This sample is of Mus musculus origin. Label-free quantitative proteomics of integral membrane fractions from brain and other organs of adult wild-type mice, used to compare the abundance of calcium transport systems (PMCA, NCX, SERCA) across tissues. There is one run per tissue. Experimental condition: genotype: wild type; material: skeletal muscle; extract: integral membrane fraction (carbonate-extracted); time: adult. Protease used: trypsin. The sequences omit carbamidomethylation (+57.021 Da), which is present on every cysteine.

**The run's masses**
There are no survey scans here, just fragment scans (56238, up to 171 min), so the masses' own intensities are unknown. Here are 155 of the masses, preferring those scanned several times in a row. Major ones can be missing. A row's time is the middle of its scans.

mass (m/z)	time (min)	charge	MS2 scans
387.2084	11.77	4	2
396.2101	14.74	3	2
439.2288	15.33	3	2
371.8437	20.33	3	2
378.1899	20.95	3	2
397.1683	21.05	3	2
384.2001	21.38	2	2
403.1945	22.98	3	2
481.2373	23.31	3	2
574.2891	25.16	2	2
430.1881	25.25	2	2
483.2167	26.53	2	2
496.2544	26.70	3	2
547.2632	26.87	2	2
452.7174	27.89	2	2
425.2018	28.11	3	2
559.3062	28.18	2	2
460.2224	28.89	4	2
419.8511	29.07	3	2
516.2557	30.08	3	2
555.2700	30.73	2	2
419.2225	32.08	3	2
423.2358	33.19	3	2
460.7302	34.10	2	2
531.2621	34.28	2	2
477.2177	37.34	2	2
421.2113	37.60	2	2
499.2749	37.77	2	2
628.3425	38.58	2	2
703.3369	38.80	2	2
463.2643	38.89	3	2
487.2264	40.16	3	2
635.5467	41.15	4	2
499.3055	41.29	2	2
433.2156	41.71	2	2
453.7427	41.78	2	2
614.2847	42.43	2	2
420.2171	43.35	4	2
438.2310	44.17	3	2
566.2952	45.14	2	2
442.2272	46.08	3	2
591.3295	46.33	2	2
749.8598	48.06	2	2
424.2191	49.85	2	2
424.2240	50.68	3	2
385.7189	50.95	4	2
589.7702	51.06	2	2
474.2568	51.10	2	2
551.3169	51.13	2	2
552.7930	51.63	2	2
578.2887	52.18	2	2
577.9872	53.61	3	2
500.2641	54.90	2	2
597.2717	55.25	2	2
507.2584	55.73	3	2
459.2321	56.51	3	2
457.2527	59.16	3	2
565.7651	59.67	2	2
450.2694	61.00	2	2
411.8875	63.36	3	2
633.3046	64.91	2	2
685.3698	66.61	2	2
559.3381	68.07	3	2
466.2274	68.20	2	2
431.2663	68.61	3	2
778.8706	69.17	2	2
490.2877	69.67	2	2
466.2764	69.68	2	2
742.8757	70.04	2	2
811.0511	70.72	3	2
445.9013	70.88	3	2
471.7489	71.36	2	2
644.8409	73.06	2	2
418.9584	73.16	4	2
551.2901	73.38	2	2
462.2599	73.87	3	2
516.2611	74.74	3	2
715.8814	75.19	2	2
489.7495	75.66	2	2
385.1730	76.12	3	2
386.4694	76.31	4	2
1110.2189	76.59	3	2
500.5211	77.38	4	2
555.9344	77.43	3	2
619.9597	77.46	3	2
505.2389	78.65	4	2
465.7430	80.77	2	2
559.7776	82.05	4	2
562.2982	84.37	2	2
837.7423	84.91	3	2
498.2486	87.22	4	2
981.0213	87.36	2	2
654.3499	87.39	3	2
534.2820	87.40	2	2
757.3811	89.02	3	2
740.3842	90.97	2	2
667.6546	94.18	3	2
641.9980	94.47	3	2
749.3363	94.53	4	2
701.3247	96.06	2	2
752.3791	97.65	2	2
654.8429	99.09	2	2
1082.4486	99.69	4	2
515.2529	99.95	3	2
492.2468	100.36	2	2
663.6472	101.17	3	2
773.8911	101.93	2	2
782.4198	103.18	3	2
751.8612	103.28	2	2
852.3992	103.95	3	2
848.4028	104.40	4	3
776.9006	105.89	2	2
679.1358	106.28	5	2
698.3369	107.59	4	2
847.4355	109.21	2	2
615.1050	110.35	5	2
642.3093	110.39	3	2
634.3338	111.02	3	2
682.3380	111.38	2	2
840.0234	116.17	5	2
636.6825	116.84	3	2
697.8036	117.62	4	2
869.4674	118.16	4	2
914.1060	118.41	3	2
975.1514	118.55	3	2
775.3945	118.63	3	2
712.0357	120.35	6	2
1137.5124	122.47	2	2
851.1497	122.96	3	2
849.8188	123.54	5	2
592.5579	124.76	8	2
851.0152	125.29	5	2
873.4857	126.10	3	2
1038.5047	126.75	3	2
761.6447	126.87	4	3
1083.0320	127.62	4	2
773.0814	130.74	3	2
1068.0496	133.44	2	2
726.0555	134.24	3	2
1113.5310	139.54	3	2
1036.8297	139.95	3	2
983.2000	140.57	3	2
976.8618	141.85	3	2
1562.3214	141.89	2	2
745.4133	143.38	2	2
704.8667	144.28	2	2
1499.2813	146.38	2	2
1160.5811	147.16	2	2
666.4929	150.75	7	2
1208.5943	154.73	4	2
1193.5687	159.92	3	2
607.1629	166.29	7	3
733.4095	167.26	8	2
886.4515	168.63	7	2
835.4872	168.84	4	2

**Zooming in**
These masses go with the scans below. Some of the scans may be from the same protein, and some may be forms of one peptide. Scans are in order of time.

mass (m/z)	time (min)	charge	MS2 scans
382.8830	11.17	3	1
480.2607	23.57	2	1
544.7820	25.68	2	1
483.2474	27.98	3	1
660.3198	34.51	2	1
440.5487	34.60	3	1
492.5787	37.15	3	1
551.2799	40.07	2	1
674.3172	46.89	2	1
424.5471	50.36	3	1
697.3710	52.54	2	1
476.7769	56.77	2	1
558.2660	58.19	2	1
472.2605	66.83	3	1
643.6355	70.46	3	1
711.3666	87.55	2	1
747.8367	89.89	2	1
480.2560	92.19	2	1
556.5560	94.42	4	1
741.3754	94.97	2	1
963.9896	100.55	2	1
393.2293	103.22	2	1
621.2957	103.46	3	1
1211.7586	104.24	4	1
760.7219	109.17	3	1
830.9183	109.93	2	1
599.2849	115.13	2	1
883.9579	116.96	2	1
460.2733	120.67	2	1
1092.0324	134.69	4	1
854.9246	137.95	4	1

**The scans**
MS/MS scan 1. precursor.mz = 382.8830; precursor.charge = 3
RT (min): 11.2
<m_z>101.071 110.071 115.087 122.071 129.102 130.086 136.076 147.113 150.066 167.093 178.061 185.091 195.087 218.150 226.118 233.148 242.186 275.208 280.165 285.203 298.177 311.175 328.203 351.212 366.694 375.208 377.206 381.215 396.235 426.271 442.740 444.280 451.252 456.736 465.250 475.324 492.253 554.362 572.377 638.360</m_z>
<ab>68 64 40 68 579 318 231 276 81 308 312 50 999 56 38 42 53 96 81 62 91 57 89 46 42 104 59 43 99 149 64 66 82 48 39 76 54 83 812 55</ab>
Match: RKPQQQYAK (confidence 99%)
Protein: Thioredoxin-related transmembrane protein 1 (Tmx1, Q8VBT0)
Marked peaks: 129.102 = y1-H2O; 130.086 = y1-NH3; 147.113 = y1; 136.076 = Imm-Y; 375.208 = b6-NH3++; 101.071 = Imm-Q; 285.203 = b2; 377.206 = parent-NH3+++; 311.175 = b5-NH3++; 218.150 = y2; 456.736 = b7-NH3++; 381.215 = y3; 465.250 = b7++

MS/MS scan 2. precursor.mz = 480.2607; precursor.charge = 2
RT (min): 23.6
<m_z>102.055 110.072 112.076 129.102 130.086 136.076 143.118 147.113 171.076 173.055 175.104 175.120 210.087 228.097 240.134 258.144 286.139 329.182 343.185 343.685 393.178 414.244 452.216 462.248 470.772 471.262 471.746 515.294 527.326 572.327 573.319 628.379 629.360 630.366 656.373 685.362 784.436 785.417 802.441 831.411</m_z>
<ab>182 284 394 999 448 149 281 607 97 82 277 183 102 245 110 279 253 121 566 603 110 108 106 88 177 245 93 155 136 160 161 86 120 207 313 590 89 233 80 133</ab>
Match: KS[+27.9949]APSTGGVK (confidence 15%) / KSAPS[+27.9949]TGGVK (confidence 10%) / KSAPST[+27.9949]GGVK (confidence 5%)
Positional isomers that this scan does not fully resolve.
Protein: Histone H3.3 (H3-3a, P84244) (or a close relative), if the peptide is right
Marked peaks under the best match: 129.102 = y1-H2O; 147.113 = y1; 130.086 = y1-NH3; 471.262 = parent-H2O++; 831.411 = y9; 471.746 = parent-NH3++

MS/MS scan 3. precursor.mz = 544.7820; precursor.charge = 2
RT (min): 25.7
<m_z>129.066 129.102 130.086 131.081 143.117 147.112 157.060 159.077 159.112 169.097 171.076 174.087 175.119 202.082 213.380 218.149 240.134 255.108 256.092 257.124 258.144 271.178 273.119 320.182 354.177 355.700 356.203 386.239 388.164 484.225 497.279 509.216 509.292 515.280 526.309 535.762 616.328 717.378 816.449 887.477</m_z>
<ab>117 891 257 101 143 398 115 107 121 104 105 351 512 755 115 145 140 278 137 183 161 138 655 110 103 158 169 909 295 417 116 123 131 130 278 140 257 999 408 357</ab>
Match: NSAVTTEPAAK (confidence 99%)
Protein: Microtubule-associated protein (Map4, A0A0G2JFH2)
Marked peaks: 717.378 = y7; 386.239 = y4; 129.102 = y1-H2O; 202.082 = b2; 273.119 = b3; 816.449 = y8; 147.112 = y1; 887.477 = y9; 174.087 = a2; 255.108 = b3-H2O; 616.328 = y6; 130.086 = y1-NH3; 258.144 = y5++; 218.149 = y2; 240.134 = int. PAA; 256.092 = b3-NH3; 515.280 = y5; 159.077 = int. SA; 169.097 = int. PA; 354.177 = b4-H2O; 131.081 = int. SA-CO

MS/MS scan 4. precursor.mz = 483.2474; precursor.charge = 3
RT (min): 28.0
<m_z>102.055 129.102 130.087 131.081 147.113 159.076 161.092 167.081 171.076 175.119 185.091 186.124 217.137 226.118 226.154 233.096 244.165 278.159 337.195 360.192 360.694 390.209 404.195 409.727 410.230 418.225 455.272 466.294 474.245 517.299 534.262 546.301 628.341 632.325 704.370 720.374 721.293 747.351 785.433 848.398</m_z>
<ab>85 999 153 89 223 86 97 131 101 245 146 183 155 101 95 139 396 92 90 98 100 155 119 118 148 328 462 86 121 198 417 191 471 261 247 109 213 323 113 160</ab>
Match: KDKEVTDDVSSPK (confidence 99%)
Protein: Triadin (Trdn, E9Q9K5)
Marked peaks: 129.102 = y1-H2O; 244.165 = y2; 418.225 = y4; 747.351 = y7; 632.325 = y6; 147.113 = y1; 517.299 = y5; 848.398 = y8; 130.087 = y1-NH3; 226.118 = b2-H2O; 226.154 = y2-H2O; 102.055 = Imm-E

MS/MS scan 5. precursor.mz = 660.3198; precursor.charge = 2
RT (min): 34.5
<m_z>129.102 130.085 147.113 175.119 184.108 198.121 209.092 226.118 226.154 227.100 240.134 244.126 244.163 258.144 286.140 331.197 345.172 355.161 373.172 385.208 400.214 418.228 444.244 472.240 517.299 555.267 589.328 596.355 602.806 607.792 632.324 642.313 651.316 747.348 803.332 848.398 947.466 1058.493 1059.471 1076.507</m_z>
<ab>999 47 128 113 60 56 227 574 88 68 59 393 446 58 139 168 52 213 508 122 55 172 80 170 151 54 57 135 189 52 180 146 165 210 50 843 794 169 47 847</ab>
Compared with scan 4, the neutral mass is about 128.10 Da lighter. Recurring here: scan 4's y1, y2, y4, y5, y6, y7 and y8.
Match: DKEVTDDVSSPK (confidence 99%)
Protein: Triadin (Trdn, E9Q9K5)
Marked peaks: 129.102 = y1-H2O; 1076.507 = y10; 848.398 = y8; 947.466 = y9; 226.118 = b2-H2O; 373.172 = b3; 244.163 = y2; 244.126 = b2; 355.161 = b3-H2O; 747.348 = y7; 602.806 = y11++; 632.324 = y6; 418.228 = y4; 472.240 = b4; 1058.493 = y10-H2O; 331.197 = y3; 651.316 = parent-H2O++; 517.299 = y5; 147.113 = y1; 226.154 = y2-H2O; 444.244 = a4; 227.100 = b2-NH3; 240.134 = int. KE-H2O; 258.144 = int. KE; 400.214 = y4-H2O; 345.172 = a3; 803.332 = b7; 130.085 = y1-NH3; 1059.471 = y10-NH3

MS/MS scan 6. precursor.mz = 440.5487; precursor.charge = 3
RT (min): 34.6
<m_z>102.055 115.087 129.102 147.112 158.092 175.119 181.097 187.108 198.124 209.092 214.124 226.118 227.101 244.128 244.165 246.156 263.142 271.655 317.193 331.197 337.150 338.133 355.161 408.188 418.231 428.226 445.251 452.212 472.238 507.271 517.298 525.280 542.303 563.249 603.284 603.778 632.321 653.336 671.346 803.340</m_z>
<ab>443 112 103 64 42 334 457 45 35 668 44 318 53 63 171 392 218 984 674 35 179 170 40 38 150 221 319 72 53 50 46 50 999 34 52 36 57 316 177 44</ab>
Same neutral mass as scan 5, at another charge and at about the same time. The peaks in common include that scan's b4, b7, y1, y2, y3, y4, y5 and y6.
Match: DKEVTDDVSSPK (confidence 90%)
Protein: Triadin (Trdn, E9Q9K5)
Marked peaks: 102.055 = Imm-E; 226.118 = b2-H2O; 244.165 = y2; 418.231 = y4; 129.102 = y1-H2O; 147.112 = y1; 244.128 = b2; 632.321 = y6; 227.101 = b2-NH3; 472.238 = b4; 517.298 = y5; 803.340 = b7; 355.161 = b3-H2O; 331.197 = y3

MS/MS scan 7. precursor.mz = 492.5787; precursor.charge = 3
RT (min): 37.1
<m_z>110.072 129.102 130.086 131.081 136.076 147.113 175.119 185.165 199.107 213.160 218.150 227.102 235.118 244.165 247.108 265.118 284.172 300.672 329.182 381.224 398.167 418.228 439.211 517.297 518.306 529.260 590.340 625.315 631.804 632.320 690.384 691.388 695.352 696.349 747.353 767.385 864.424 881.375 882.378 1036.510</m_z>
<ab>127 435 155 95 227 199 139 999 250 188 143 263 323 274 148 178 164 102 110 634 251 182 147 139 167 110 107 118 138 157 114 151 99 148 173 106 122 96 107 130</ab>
Match: [+27.9949]-KDKEVTDDVSSPK (confidence 35%) / KDK[+27.9949]EVTDDVSSPK (confidence 25%) / K[+27.9949]DKEVTDDVSSPK (confidence 25%) / KDKEVT[+27.9949]DDVSSPK (confidence 5%)
Positional isomers that this scan does not fully resolve.
Protein: Triadin (Trdn, E9Q9K5)
Marked peaks under the best match: 129.102 = a1; 244.165 = y2; 147.113 = y1; 418.228 = y4; 747.353 = y7; 632.320 = y6; 130.086 = y1-NH3; 517.297 = y5; 529.260 = b4

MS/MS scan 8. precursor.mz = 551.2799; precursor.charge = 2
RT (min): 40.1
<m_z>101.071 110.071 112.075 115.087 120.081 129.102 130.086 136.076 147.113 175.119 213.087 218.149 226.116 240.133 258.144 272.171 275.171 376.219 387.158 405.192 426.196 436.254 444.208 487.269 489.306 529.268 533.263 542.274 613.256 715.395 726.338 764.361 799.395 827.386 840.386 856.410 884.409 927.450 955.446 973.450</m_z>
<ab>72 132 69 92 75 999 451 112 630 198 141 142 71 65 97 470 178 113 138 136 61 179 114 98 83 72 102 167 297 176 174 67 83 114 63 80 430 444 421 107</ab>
Match: not identified

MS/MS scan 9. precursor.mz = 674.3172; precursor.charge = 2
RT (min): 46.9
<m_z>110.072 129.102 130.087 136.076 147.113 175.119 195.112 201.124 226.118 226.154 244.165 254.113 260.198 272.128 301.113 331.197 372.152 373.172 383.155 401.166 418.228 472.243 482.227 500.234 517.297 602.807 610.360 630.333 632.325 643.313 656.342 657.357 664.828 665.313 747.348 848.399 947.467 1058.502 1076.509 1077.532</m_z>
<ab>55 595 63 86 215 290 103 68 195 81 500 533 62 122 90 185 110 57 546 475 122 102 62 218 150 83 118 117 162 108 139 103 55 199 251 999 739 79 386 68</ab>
Compared with scan 5, this peptide measures about 27.99 Da heavier. Recurring here: scan 5's y4, y5, y6, y7, y8, y9, y10 and y11++. Moved by the same mass: that scan's b3 to 401.166, b4 to 500.234.
Match: [+27.9949]-DKEVTDDVSSPK (confidence 90%)
Protein: Triadin (Trdn, E9Q9K5)
Marked peaks: 848.399 = y8; 947.467 = y9; 129.102 = y1-H2O; 383.155 = b3-H2O; 254.113 = b2-H2O; 244.165 = y2; 401.166 = b3; 1076.509 = y10; 747.348 = y7; 500.234 = b4; 147.113 = y1; 665.313 = parent-H2O++; 331.197 = y3; 632.325 = y6; 517.297 = y5; 418.228 = y4; 472.243 = a4; 602.807 = y11++; 226.154 = y2-H2O; 1058.502 = y10-H2O; 201.124 = int. VT; 130.087 = y1-NH3; 482.227 = b4-H2O; 373.172 = a3

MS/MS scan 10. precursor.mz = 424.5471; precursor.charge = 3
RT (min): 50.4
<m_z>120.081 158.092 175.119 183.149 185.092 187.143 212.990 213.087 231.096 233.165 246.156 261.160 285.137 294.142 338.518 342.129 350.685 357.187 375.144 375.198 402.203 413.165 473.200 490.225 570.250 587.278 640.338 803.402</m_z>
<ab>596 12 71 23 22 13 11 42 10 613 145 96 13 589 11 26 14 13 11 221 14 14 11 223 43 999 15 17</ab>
Match: EEPLYSSYKR (confidence 90%)
Protein: Anoctamin-10 (Ano10, Q8BH79)
Marked peaks: 175.119 = y1; 803.402 = y6; 640.338 = y5; 402.203 = y6++; 158.092 = y1-NH3; 338.518 = y8+++; 231.096 = a2

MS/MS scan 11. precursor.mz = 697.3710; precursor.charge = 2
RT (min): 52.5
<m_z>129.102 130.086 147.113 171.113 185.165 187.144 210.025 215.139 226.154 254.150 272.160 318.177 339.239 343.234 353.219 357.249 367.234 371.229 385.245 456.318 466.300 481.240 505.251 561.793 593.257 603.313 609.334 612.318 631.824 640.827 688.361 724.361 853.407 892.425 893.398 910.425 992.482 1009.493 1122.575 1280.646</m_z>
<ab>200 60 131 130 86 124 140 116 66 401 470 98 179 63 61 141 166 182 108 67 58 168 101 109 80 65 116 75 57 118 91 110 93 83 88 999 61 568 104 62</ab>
Match: IGTLVGEDKYGNK (confidence 99%)
Protein: NADH dehydrogenase [ubiquinone] 1 alpha subcomplex subunit 12 (Ndufa12, Q7TMF3)
Marked peaks: 910.425 = y8; 1009.493 = y9; 272.160 = b3; 254.150 = b3-H2O; 129.102 = y1-H2O; 371.229 = int. GTLV; 481.240 = y4; 367.234 = b4-H2O; 357.249 = a4; 147.113 = y1; 171.113 = b2; 187.144 = int. TL-CO; 640.827 = y12++; 215.139 = int. TL; 609.334 = y5; 724.361 = y6; 561.793 = y10++; 385.245 = b4; 1122.575 = y10; 505.251 = y9++; 318.177 = y3; 853.407 = y7; 688.361 = parent-H2O++; 893.398 = y8-NH3; 612.318 = y11++; 603.313 = y11-H2O++; 1280.646 = y12; 130.086 = y1-NH3; 466.300 = b5-H2O; 631.824 = y12-H2O++

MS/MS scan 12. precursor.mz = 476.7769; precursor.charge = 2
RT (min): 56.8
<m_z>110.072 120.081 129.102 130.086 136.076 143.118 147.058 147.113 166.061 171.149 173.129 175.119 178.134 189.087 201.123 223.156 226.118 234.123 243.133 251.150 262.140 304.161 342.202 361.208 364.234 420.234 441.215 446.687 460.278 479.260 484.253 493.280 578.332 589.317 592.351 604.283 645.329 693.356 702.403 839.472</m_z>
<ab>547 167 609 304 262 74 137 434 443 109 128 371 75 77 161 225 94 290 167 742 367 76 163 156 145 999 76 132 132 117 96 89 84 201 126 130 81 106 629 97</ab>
Match: IHLEVVDK (confidence 99%)
Protein: Sodium channel regulatory subunit beta-1 (Scn1b, P97952)
Marked peaks: 420.234 = y7++; 251.150 = b2; 702.403 = y6; 129.102 = y1-H2O; 110.072 = Imm-H; 147.113 = y1; 262.140 = y2; 130.086 = y1-NH3; 223.156 = a2; 589.317 = y5; 243.133 = int. LE; 342.202 = int. LEV; 361.208 = y3; 364.234 = b3; 460.278 = y4; 592.351 = b5; 479.260 = int. HLEV; 493.280 = b4

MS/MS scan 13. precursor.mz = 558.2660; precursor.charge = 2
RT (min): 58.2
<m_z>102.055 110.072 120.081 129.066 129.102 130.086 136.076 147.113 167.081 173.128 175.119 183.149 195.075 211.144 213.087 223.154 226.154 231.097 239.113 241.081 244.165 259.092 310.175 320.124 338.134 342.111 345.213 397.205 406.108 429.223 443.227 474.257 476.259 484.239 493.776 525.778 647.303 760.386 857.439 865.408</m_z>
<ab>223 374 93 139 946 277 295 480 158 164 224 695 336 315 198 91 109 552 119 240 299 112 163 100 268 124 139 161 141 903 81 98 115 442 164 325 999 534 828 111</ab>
Match: EEPLYSSYK (confidence 99%)
Protein: Anoctamin-10 (Ano10, Q8BH79)
Marked peaks: 647.303 = y5; 129.102 = y1-H2O; 429.223 = y7++; 857.439 = y7; 183.149 = int. PL-CO; 231.097 = a2; 760.386 = y6; 147.113 = y1; 484.239 = y4; 211.144 = int. PL; 136.076 = Imm-Y; 130.086 = y1-NH3; 338.134 = b3-H2O; 241.081 = b2-H2O; 102.055 = a1; 310.175 = y2; 397.205 = y3; 259.092 = b2

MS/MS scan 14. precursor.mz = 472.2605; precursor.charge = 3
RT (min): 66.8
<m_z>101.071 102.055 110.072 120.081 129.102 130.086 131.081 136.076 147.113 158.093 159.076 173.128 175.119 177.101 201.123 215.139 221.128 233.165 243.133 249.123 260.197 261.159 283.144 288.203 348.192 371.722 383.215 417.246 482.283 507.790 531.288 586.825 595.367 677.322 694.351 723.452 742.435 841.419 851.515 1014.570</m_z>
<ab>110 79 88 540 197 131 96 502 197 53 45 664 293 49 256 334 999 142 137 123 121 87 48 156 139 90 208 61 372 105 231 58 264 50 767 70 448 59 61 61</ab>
Match: LESAYQNHLVLK (confidence 99%)
Protein: Anoctamin-10 (Ano10, Q8BH79)
Marked peaks: 136.076 = Imm-Y; 215.139 = a2; 129.102 = y1-H2O; 147.113 = y1; 243.133 = b2; 130.086 = y1-NH3; 260.197 = y2; 101.071 = Imm-Q; 507.790 = y8++; 110.072 = Imm-H; 102.055 = Imm-E; 723.452 = y6; 1014.570 = y8; 851.515 = y7; 586.825 = y10++

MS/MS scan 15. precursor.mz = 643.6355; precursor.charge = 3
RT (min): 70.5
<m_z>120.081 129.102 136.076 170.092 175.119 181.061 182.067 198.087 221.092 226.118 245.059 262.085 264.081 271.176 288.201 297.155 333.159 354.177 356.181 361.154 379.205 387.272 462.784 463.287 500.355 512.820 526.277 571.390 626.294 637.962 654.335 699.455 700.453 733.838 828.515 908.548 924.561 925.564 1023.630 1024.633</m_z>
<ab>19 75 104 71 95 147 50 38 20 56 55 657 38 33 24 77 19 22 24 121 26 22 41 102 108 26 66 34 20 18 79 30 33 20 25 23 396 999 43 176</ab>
Match: YGNKYYEDNKQFFGR (confidence 90%)
Protein: NADH dehydrogenase [ubiquinone] 1 alpha subcomplex subunit 12 (Ndufa12, Q7TMF3)
Marked peaks: 136.076 = Imm-Y; 175.119 = y1; 654.335 = y5; 526.277 = y4; 379.205 = y3; 733.838 = y11++; 626.294 = b5; 221.092 = b2; 120.081 = Imm-F; 637.962 = parent-NH3+++
Likely interfering peptide: NM[+15.9949]VPQQALVIR/2 at m/z 642.86, with 262.085 = b2; 288.201 = y2; 361.154 = b3; 387.272 = y3; 500.355 = y4; 571.390 = y5; 699.455 = y6; 924.561 = y8; 1023.630 = y9

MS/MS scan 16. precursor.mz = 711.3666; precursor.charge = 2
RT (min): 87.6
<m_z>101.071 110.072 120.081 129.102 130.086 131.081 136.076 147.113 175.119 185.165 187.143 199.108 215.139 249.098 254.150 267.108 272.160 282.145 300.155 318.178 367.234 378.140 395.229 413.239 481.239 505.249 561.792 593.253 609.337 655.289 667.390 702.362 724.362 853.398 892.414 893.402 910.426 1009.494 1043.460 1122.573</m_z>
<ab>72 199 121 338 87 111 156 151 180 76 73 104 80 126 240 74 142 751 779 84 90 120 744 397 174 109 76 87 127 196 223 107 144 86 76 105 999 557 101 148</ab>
Relative to scan 11, this peptide measures about 27.99 Da heavier. The peaks in common include scan 11's y5, y6, y7, y8, y9, y9++, y10 and y10++. Moved by the same mass: scan 11's b2 to 199.108, b3 to 300.155, b4 to 413.239.
Match: [+27.9949]-IGTLVGEDKYGNK (confidence 90%)
Protein: NADH dehydrogenase [ubiquinone] 1 alpha subcomplex subunit 12 (Ndufa12, Q7TMF3)
Marked peaks: 910.426 = y8; 300.155 = b3; 282.145 = b3-H2O; 395.229 = b4-H2O; 1009.494 = y9; 413.239 = b4; 129.102 = y1-H2O; 481.239 = y4; 136.076 = Imm-Y; 147.113 = y1; 1122.573 = y10; 724.362 = y6; 272.160 = a3; 609.337 = y5; 505.249 = y9++; 702.362 = parent-H2O++; 893.402 = y8-NH3; 199.108 = b2; 130.086 = y1-NH3; 853.398 = y7; 318.178 = y3; 215.139 = int. TL; 561.792 = y10++; 892.414 = y8-H2O; 187.143 = int. TL-CO

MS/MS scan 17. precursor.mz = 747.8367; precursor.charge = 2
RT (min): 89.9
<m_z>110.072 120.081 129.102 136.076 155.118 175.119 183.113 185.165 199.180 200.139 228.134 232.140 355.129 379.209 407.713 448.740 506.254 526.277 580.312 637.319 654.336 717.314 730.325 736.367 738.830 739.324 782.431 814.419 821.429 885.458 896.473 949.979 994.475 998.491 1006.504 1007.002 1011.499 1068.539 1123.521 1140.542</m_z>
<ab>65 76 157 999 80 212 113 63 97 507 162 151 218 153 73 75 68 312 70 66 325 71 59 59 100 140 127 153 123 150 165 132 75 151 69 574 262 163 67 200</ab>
Compared with scan 15, the neutral mass is about 434.23 Da lighter. The peaks in common include scan 15's y1, y3, y4 and y5.
Match: [+27.9949]-YYEDNKQFFGR (confidence 85%)
Protein: NADH dehydrogenase [ubiquinone] 1 alpha subcomplex subunit 12 (Ndufa12, Q7TMF3)
Marked peaks: 136.076 = Imm-Y; 654.336 = y5; 526.277 = y4; 1011.499 = y8; 355.129 = b2; 175.119 = y1; 1140.542 = y9; 896.473 = y7; 379.209 = y3; 232.140 = y2; 739.324 = parent-NH3++; 782.431 = y6; 738.830 = parent-H2O++; 120.081 = Imm-F; 994.475 = y8-NH3; 448.740 = y7++; 506.254 = y8++; 1123.521 = y9-NH3

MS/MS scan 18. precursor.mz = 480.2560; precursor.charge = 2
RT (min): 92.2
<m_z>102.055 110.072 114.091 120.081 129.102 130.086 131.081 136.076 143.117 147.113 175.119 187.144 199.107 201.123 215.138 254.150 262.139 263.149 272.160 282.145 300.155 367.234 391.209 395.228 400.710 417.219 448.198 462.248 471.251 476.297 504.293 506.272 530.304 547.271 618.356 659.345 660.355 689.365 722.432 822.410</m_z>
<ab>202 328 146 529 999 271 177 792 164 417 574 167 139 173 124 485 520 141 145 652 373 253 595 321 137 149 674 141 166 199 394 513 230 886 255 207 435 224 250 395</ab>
Compared with scan 16, the neutral mass is about 462.22 Da lighter. The peaks in common include scan 16's b2, b3 and y1. Shifted by that mass: that scan's y6 to 262.139 (y2 here), y9 to 547.271 (y5 here), y10 to 660.355 (y6 here).
Match: [+27.9949]-IGTLVGEDK (confidence 90%)
Protein: NADH dehydrogenase [ubiquinone] 1 alpha subcomplex subunit 12 (Ndufa12, Q7TMF3)
Marked peaks: 129.102 = y1-H2O; 547.271 = y5; 282.145 = b3-H2O; 262.139 = y2; 660.355 = y6; 147.113 = y1; 300.155 = b3; 395.228 = b4-H2O; 130.086 = y1-NH3; 102.055 = Imm-E; 471.251 = parent-H2O++; 114.091 = a1; 272.160 = a3; 199.107 = b2; 400.710 = y8-H2O++

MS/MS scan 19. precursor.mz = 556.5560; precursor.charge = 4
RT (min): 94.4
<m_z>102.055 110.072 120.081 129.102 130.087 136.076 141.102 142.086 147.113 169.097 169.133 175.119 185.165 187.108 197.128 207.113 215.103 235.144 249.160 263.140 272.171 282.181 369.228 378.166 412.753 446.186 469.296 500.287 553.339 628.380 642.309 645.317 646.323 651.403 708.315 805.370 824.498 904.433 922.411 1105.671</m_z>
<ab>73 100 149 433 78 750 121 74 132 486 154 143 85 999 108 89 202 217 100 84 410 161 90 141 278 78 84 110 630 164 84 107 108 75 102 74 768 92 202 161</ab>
Match: DVYVDSKDPVPALPVKVEPR (confidence 99%)
Protein: NADH dehydrogenase [ubiquinone] 1 alpha subcomplex assembly factor 4 (Ndufaf4, Q9D1H6)
Marked peaks: 187.108 = a2; 824.498 = y7; 136.076 = Imm-Y; 553.339 = y10++; 169.097 = int. PA; 272.171 = y2; 412.753 = y7++; 235.144 = int. VY-CO; 922.411 = b8; 215.103 = b2; 628.380 = y5; 282.181 = int. PAL; 1105.671 = y10; 169.133 = int. PV-CO; 175.119 = y1; 378.166 = b3; 141.102 = int. PA-CO; 500.287 = y4; 197.128 = int. PV; 369.228 = y10+++; 263.140 = int. VY; 469.296 = y8++; 446.186 = int. DSKD; 651.403 = y12++; 102.055 = Imm-E

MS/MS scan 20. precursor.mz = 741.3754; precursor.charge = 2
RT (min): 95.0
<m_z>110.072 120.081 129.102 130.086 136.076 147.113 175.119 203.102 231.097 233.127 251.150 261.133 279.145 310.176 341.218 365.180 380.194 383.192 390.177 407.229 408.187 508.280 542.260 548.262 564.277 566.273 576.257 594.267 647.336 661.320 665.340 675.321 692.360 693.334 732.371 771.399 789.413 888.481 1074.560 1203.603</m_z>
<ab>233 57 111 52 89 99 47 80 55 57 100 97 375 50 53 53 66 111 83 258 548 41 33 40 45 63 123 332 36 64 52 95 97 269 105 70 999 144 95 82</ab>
Match: [+27.9949]-IHEWVPPSTPYK (confidence 85%)
Protein: NADH dehydrogenase [ubiquinone] 1 alpha subcomplex subunit 12 (Ndufa12, Q7TMF3)
Marked peaks: 789.413 = y7; 408.187 = b3; 279.145 = b2; 594.267 = b4; 693.334 = b5; 407.229 = y3; 110.072 = Imm-H; 888.481 = y8; 576.257 = b4-H2O; 383.192 = int. PPST; 129.102 = y1-H2O; 732.371 = parent-H2O++; 251.150 = a2; 147.113 = y1; 692.360 = y6; 261.133 = b2-H2O; 1074.560 = y9; 675.321 = b5-H2O; 136.076 = Imm-Y; 390.177 = b3-H2O; 1203.603 = y10; 771.399 = y7-H2O; 380.194 = a3; 566.273 = a4; 130.086 = y1-NH3; 665.340 = a5; 310.176 = y2; 508.280 = y4

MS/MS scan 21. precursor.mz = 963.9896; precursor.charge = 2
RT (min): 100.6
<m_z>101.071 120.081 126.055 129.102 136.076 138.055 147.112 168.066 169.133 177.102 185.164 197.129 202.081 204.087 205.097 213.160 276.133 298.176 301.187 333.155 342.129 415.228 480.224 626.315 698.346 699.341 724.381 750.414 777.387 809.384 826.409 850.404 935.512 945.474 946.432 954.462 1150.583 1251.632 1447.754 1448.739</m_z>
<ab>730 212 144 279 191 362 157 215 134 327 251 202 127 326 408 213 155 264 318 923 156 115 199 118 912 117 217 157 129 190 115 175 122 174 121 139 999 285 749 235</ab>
Match: GFQFPVTPVQQPGENPGK (confidence 99%)
Protein: Triadin (Trdn, E9Q9K5)
Marked peaks: 1150.583 = y11; 333.155 = b3; 698.346 = y7; 1447.754 = y14; 101.071 = Imm-Q; 205.097 = b2; 177.102 = a2; 301.187 = y3; 1251.632 = y12; 129.102 = y1-H2O; 298.176 = int. PVT; 724.381 = y14++; 120.081 = Imm-F; 197.129 = int. PV; 480.224 = b4; 809.384 = y8-NH3; 147.112 = y1; 276.133 = int. FQ; 954.462 = y9; 169.133 = int. PV-CO; 777.387 = b7; 626.315 = y12++; 826.409 = y8; 415.228 = y4

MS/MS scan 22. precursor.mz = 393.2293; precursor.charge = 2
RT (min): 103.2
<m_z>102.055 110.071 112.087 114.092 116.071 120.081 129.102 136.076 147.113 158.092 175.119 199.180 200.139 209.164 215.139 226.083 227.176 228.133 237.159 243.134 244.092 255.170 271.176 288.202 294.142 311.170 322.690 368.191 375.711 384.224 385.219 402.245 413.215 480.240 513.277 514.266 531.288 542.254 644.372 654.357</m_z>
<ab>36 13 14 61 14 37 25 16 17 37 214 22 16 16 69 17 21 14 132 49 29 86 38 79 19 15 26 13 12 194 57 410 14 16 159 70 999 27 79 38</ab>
Match: [+42.0106]-VLADLGR (confidence 65%) / [+42.0106]-VLADGLR (confidence 5%)
The order of two neighbouring residues is in doubt.
Protein: Signal recognition particle subunit SRP54 (Srp54, P14576), if the peptide is right
Marked peaks under the best match: 531.288 = y5; 175.119 = y1; 384.224 = parent-H2O++; 513.277 = y5-H2O; 237.159 = b2-H2O; 255.170 = b2; 644.372 = y6; 514.266 = y5-NH3; 114.092 = a1; 158.092 = y1-NH3; 322.690 = y6++; 227.176 = a2; 112.087 = Imm-R-NH3

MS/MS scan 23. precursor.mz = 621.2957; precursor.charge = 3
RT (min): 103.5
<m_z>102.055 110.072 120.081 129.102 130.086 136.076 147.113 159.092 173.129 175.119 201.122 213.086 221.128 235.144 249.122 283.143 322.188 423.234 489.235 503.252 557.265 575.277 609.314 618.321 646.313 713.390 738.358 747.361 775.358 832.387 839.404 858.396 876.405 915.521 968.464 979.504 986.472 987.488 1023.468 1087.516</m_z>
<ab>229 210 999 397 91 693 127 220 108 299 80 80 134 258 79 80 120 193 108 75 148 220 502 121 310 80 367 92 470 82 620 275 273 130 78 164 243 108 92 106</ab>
Match: RSETTAETFTEWTFR (confidence 99%)
Protein: Sodium channel regulatory subunit beta-1 (Scn1b, P97952)
Marked peaks: 120.081 = Imm-F; 839.404 = y6; 609.314 = y4; 775.358 = b7; 738.358 = y5; 646.313 = b6; 175.119 = y1; 858.396 = b8-H2O; 876.405 = b8; 986.472 = y7; 102.055 = Imm-E; 159.092 = Imm-W; 575.277 = b5; 423.234 = y3; 557.265 = b5-H2O; 221.128 = int. TF-CO; 618.321 = a6; 322.188 = y2; 1087.516 = y8; 1023.468 = b9; 747.361 = a7; 249.122 = int. TF; 968.464 = y7-H2O

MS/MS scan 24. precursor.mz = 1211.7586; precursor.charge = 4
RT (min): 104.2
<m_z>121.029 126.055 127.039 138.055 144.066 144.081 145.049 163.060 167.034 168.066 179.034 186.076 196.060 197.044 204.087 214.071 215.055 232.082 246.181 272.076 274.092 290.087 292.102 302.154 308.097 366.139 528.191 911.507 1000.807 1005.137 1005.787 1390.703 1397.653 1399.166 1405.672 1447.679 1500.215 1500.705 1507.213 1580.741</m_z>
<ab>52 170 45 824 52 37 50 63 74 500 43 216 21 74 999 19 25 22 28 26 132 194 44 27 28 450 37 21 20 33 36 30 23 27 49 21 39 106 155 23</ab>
Match: no reliable match

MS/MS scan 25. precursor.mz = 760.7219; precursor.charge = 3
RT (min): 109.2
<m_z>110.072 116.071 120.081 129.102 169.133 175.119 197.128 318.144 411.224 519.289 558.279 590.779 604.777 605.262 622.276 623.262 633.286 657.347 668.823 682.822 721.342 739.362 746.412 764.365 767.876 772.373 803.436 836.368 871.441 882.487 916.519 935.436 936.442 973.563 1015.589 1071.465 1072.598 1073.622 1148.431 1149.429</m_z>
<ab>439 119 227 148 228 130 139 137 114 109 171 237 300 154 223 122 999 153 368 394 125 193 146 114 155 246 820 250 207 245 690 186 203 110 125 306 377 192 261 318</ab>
Match: [-17.0265]-QFEEPRPGFHGVLGINSVTGR (confidence 90%)
Protein: Anoctamin-10 (Ano10, Q8BH79)
Marked peaks: 633.286 = b11++; 803.436 = y8; 916.519 = y9; 110.072 = Imm-H; 682.822 = b12++; 1072.598 = y11; 604.777 = b10++; 882.487 = y17++; 120.081 = Imm-F; 739.362 = b13++; 767.876 = b14++; 746.412 = y7; 175.119 = y1; 1015.589 = y10; 519.289 = y5
Likely interfering peptide: NPDFHGYDSDPVVDVWNM[+15.9949]R/3 at m/z 760.33, with 622.276 = y4; 721.342 = y5; 836.368 = y6; 935.436 = y7; 1148.431 = b10

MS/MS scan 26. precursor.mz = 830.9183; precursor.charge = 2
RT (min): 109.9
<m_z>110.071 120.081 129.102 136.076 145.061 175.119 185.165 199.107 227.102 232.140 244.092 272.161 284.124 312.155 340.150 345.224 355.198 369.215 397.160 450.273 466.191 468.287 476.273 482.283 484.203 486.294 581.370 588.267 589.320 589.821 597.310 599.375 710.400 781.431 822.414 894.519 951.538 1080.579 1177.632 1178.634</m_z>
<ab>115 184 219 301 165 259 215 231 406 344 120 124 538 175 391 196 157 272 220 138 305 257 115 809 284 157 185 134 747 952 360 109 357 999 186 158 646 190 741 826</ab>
Match: [-17.0265]-QDLGSPEGIALDHLGR (confidence 99%)
Protein: Nidogen-1 (Nid1, P10493)
Marked peaks: 781.431 = y7; 589.821 = y11++ isotope; 1178.634 = y11 isotope; 482.283 = y4; 589.320 = y11++; 1177.632 = y11; 951.538 = y9; 284.124 = int. PEG; 227.102 = int. PE; 340.150 = b3; 597.310 = y5; 710.400 = y6; 232.140 = y2; 466.191 = b5-H2O; 484.203 = b5; 175.119 = y1; 199.107 = int. PE-CO; 345.224 = y3; 1080.579 = y10; 312.155 = a3; 145.061 = int. GS; 894.519 = y8; 355.198 = int. LGSP; 110.071 = Imm-H; 476.273 = y9++

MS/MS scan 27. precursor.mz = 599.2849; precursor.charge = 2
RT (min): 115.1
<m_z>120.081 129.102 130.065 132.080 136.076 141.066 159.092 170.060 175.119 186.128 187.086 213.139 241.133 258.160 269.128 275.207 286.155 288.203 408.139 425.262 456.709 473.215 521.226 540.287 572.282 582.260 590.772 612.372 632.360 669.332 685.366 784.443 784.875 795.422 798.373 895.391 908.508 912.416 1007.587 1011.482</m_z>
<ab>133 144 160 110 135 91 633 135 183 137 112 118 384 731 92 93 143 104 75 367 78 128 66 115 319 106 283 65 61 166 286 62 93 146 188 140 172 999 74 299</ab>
Match: none found

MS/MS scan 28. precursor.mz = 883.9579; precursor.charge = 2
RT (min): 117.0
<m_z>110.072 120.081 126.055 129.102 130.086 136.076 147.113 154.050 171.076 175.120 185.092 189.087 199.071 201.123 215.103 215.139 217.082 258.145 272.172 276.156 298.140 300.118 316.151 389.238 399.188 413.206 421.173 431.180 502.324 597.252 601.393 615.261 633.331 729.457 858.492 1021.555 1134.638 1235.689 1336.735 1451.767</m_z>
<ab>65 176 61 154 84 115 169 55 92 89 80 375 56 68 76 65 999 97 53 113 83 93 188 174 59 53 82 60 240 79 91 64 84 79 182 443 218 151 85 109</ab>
Match: SEVDTTLYEQVLLEK (confidence 99%)
Protein: Anoctamin-10 (Ano10, Q8BH79)
Marked peaks: 217.082 = b2; 1021.555 = y8; 189.087 = a2; 502.324 = y4; 1134.638 = y9; 316.151 = b3; 858.492 = y7; 389.238 = y3; 147.113 = y1; 129.102 = y1-H2O; 1235.689 = y10; 136.076 = Imm-Y; 276.156 = y2; 1451.767 = y12; 258.145 = y2-H2O; 601.393 = y5; 1336.735 = y11; 130.086 = y1-NH3; 298.140 = b3-H2O; 421.173 = int. YEQ; 729.457 = y6; 215.103 = int. VD; 215.139 = int. TL; 615.261 = b6-H2O; 431.180 = b4; 199.071 = b2-H2O

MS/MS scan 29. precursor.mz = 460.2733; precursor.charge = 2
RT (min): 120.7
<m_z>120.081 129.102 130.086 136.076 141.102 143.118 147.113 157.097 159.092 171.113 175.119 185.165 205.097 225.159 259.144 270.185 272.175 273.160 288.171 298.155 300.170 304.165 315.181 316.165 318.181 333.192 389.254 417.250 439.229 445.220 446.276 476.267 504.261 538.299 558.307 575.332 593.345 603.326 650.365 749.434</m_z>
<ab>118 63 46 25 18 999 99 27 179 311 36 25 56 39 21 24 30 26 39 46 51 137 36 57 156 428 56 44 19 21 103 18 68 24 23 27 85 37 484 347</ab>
Match: GLVGFLWK (confidence 99%)
Protein: Nidogen-1 (Nid1, P10493)
Marked peaks: 143.118 = a2; 650.365 = y5; 333.192 = y2; 749.434 = y6; 171.113 = b2; 159.092 = Imm-W; 318.181 = int. GFL; 304.165 = int. VGF; 120.081 = Imm-F; 446.276 = y3; 147.113 = y1; 593.345 = y4; 504.261 = int. GFLW; 129.102 = y1-H2O; 316.165 = y2-NH3; 205.097 = int. GF; 300.170 = int. LW; 130.086 = y1-NH3; 417.250 = int. LVGF; 315.181 = y2-H2O; 272.175 = int. LW-CO; 157.097 = int. VG; 575.332 = y4-H2O

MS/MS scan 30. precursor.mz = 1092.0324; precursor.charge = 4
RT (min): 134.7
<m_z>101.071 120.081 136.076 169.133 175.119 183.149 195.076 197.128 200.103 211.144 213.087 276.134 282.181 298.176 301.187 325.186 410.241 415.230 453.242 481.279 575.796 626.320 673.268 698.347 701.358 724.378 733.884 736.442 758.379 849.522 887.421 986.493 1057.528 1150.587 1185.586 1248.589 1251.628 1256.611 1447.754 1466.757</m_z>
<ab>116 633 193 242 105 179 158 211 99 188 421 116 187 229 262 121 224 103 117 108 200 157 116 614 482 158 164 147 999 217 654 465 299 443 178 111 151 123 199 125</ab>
Match: KQTRPISFFQCVYLN[+0.9840]GYNGYGFQFPVTPVQQPGENPGK isolated at M+1 (confidence 30%) / KQTRPISFFQCVYLNGYN[+0.9840]GYGFQFPVTPVQQPGENPGK isolated at M+1 (confidence 25%)
Protein: Triadin (Trdn, E9Q9K5), if the peptide is right
Marked peaks under the best match: 120.081 = b2-H2O++; 698.347 = y7; 1150.587 = y11; 301.187 = y3; 298.176 = int. PIS; 575.796 = y11++; 1447.754 = y14; 136.076 = Imm-Y; 724.378 = y14++; 626.320 = y12++; 1251.628 = y12; 325.186 = int. PVQ; 453.242 = int. PVQQ; 101.071 = Imm-Q; 415.230 = y4

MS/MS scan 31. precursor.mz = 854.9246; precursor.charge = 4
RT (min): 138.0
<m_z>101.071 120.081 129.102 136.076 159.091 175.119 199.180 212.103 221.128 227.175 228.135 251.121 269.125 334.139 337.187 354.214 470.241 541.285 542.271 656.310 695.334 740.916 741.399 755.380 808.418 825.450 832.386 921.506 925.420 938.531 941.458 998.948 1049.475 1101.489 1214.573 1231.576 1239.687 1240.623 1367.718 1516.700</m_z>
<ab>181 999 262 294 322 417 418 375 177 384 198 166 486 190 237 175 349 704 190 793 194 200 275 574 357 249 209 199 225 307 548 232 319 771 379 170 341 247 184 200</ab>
Match: ILAQDNLGLPNGLTFDAFSSQLCWVDAGTHR (confidence 99%)
Protein: Nidogen-1 (Nid1, P10493)
Marked peaks: 120.081 = Imm-F; 656.310 = y6; 1101.489 = y9; 541.285 = y5; 755.380 = y7; 941.458 = y8; 269.125 = int. PNG; 199.180 = a2; 175.119 = y1; 227.175 = b2; 1214.573 = y10; 212.103 = int. PN; 808.418 = b8-NH3; 159.091 = Imm-W; 1049.475 = y18++; 938.531 = b9; 825.450 = b8; 998.948 = y17++; 925.420 = y16++; 832.386 = y14++; 1516.700 = y13; 921.506 = b9-NH3; 228.135 = int. NL; 334.139 = int. FDA; 101.071 = Imm-Q

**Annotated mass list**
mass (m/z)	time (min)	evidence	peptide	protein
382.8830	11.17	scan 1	RKPQQQYAK	Tmx1
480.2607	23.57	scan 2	KS[+27.9949]APSTGGVK (only a guess)	H3-3a (or a close relative), if the peptide is right
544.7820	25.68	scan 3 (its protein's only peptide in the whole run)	NSAVTTEPAAK	Map4 (rests on one peptide)
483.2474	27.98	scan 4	KDKEVTDDVSSPK	Trdn
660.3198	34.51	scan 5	DKEVTDDVSSPK	Trdn
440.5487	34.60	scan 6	DKEVTDDVSSPK	Trdn
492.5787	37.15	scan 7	[+27.9949]-KDKEVTDDVSSPK (site uncertain)	Trdn
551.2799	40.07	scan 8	unlabelled	-
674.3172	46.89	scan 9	[+27.9949]-DKEVTDDVSSPK	Trdn
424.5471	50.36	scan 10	EEPLYSSYKR	Ano10
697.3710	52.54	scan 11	IGTLVGEDKYGNK	Ndufa12
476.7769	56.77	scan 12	IHLEVVDK	Scn1b
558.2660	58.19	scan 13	EEPLYSSYK	Ano10
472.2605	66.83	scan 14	LESAYQNHLVLK	Ano10
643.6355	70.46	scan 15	YGNKYYEDNKQFFGR	Ndufa12
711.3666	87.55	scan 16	[+27.9949]-IGTLVGEDKYGNK	Ndufa12
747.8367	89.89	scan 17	[+27.9949]-YYEDNKQFFGR	Ndufa12
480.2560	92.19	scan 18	[+27.9949]-IGTLVGEDK	Ndufa12
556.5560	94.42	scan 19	DVYVDSKDPVPALPVKVEPR	Ndufaf4
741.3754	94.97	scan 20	[+27.9949]-IHEWVPPSTPYK	Ndufa12
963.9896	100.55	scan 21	GFQFPVTPVQQPGENPGK	Trdn
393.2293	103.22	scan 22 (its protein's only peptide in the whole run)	[+42.0106]-VLADLGR (uncertain)	Srp54, if the peptide is right (rests on one peptide)
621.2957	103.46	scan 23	RSETTAETFTEWTFR	Scn1b
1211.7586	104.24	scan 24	unlabelled	-
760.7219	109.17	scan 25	[-17.0265]-QFEEPRPGFHGVLGINSVTGR	Ano10
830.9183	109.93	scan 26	[-17.0265]-QDLGSPEGIALDHLGR	Nid1
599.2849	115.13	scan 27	unlabelled	-
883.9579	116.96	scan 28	SEVDTTLYEQVLLEK	Ano10
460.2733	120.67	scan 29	GLVGFLWK	Nid1
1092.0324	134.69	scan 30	KQTRPISFFQCVYLN[+0.9840]GYNGYGFQFPVTPVQQPGENPGK isolated at M+1 (only a guess)	Trdn, if the peptide is right
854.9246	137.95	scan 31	ILAQDNLGLPNGLTFDAFSSQLCWVDAGTHR	Nid1

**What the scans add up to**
- Scans 4, 5, 6, 7, 9 and 21: 3 peptides of Triadin (Trdn, E9Q9K5). These scans cover residues 632-644 and 665-682 of its 693 residues. Scan 30 may belong here too.
- Scans 10, 13, 14, 25 and 28: 5 peptides of Anoctamin-10 (Ano10, Q8BH79). These scans cover residues 280-310, 392-403 and 472-486 of its 659 residues.
- Scans 11, 15, 16, 17, 18 and 20: 5 peptides of NADH dehydrogenase [ubiquinone] 1 alpha subcomplex subunit 12 (Ndufa12, Q7TMF3). These scans cover residues 35-58 and 134-145 of its 145 residues.
- Scans 12 and 23: 2 peptides of Sodium channel regulatory subunit beta-1 (Scn1b, P97952). These scans cover residues 46-60 and 142-149 of its 218 residues.
- Scans 26, 29 and 31: 3 peptides of Nidogen-1 (Nid1, P10493). These scans cover residues 224-231, 1016-1031 and 1100-1130 of its 1245 residues.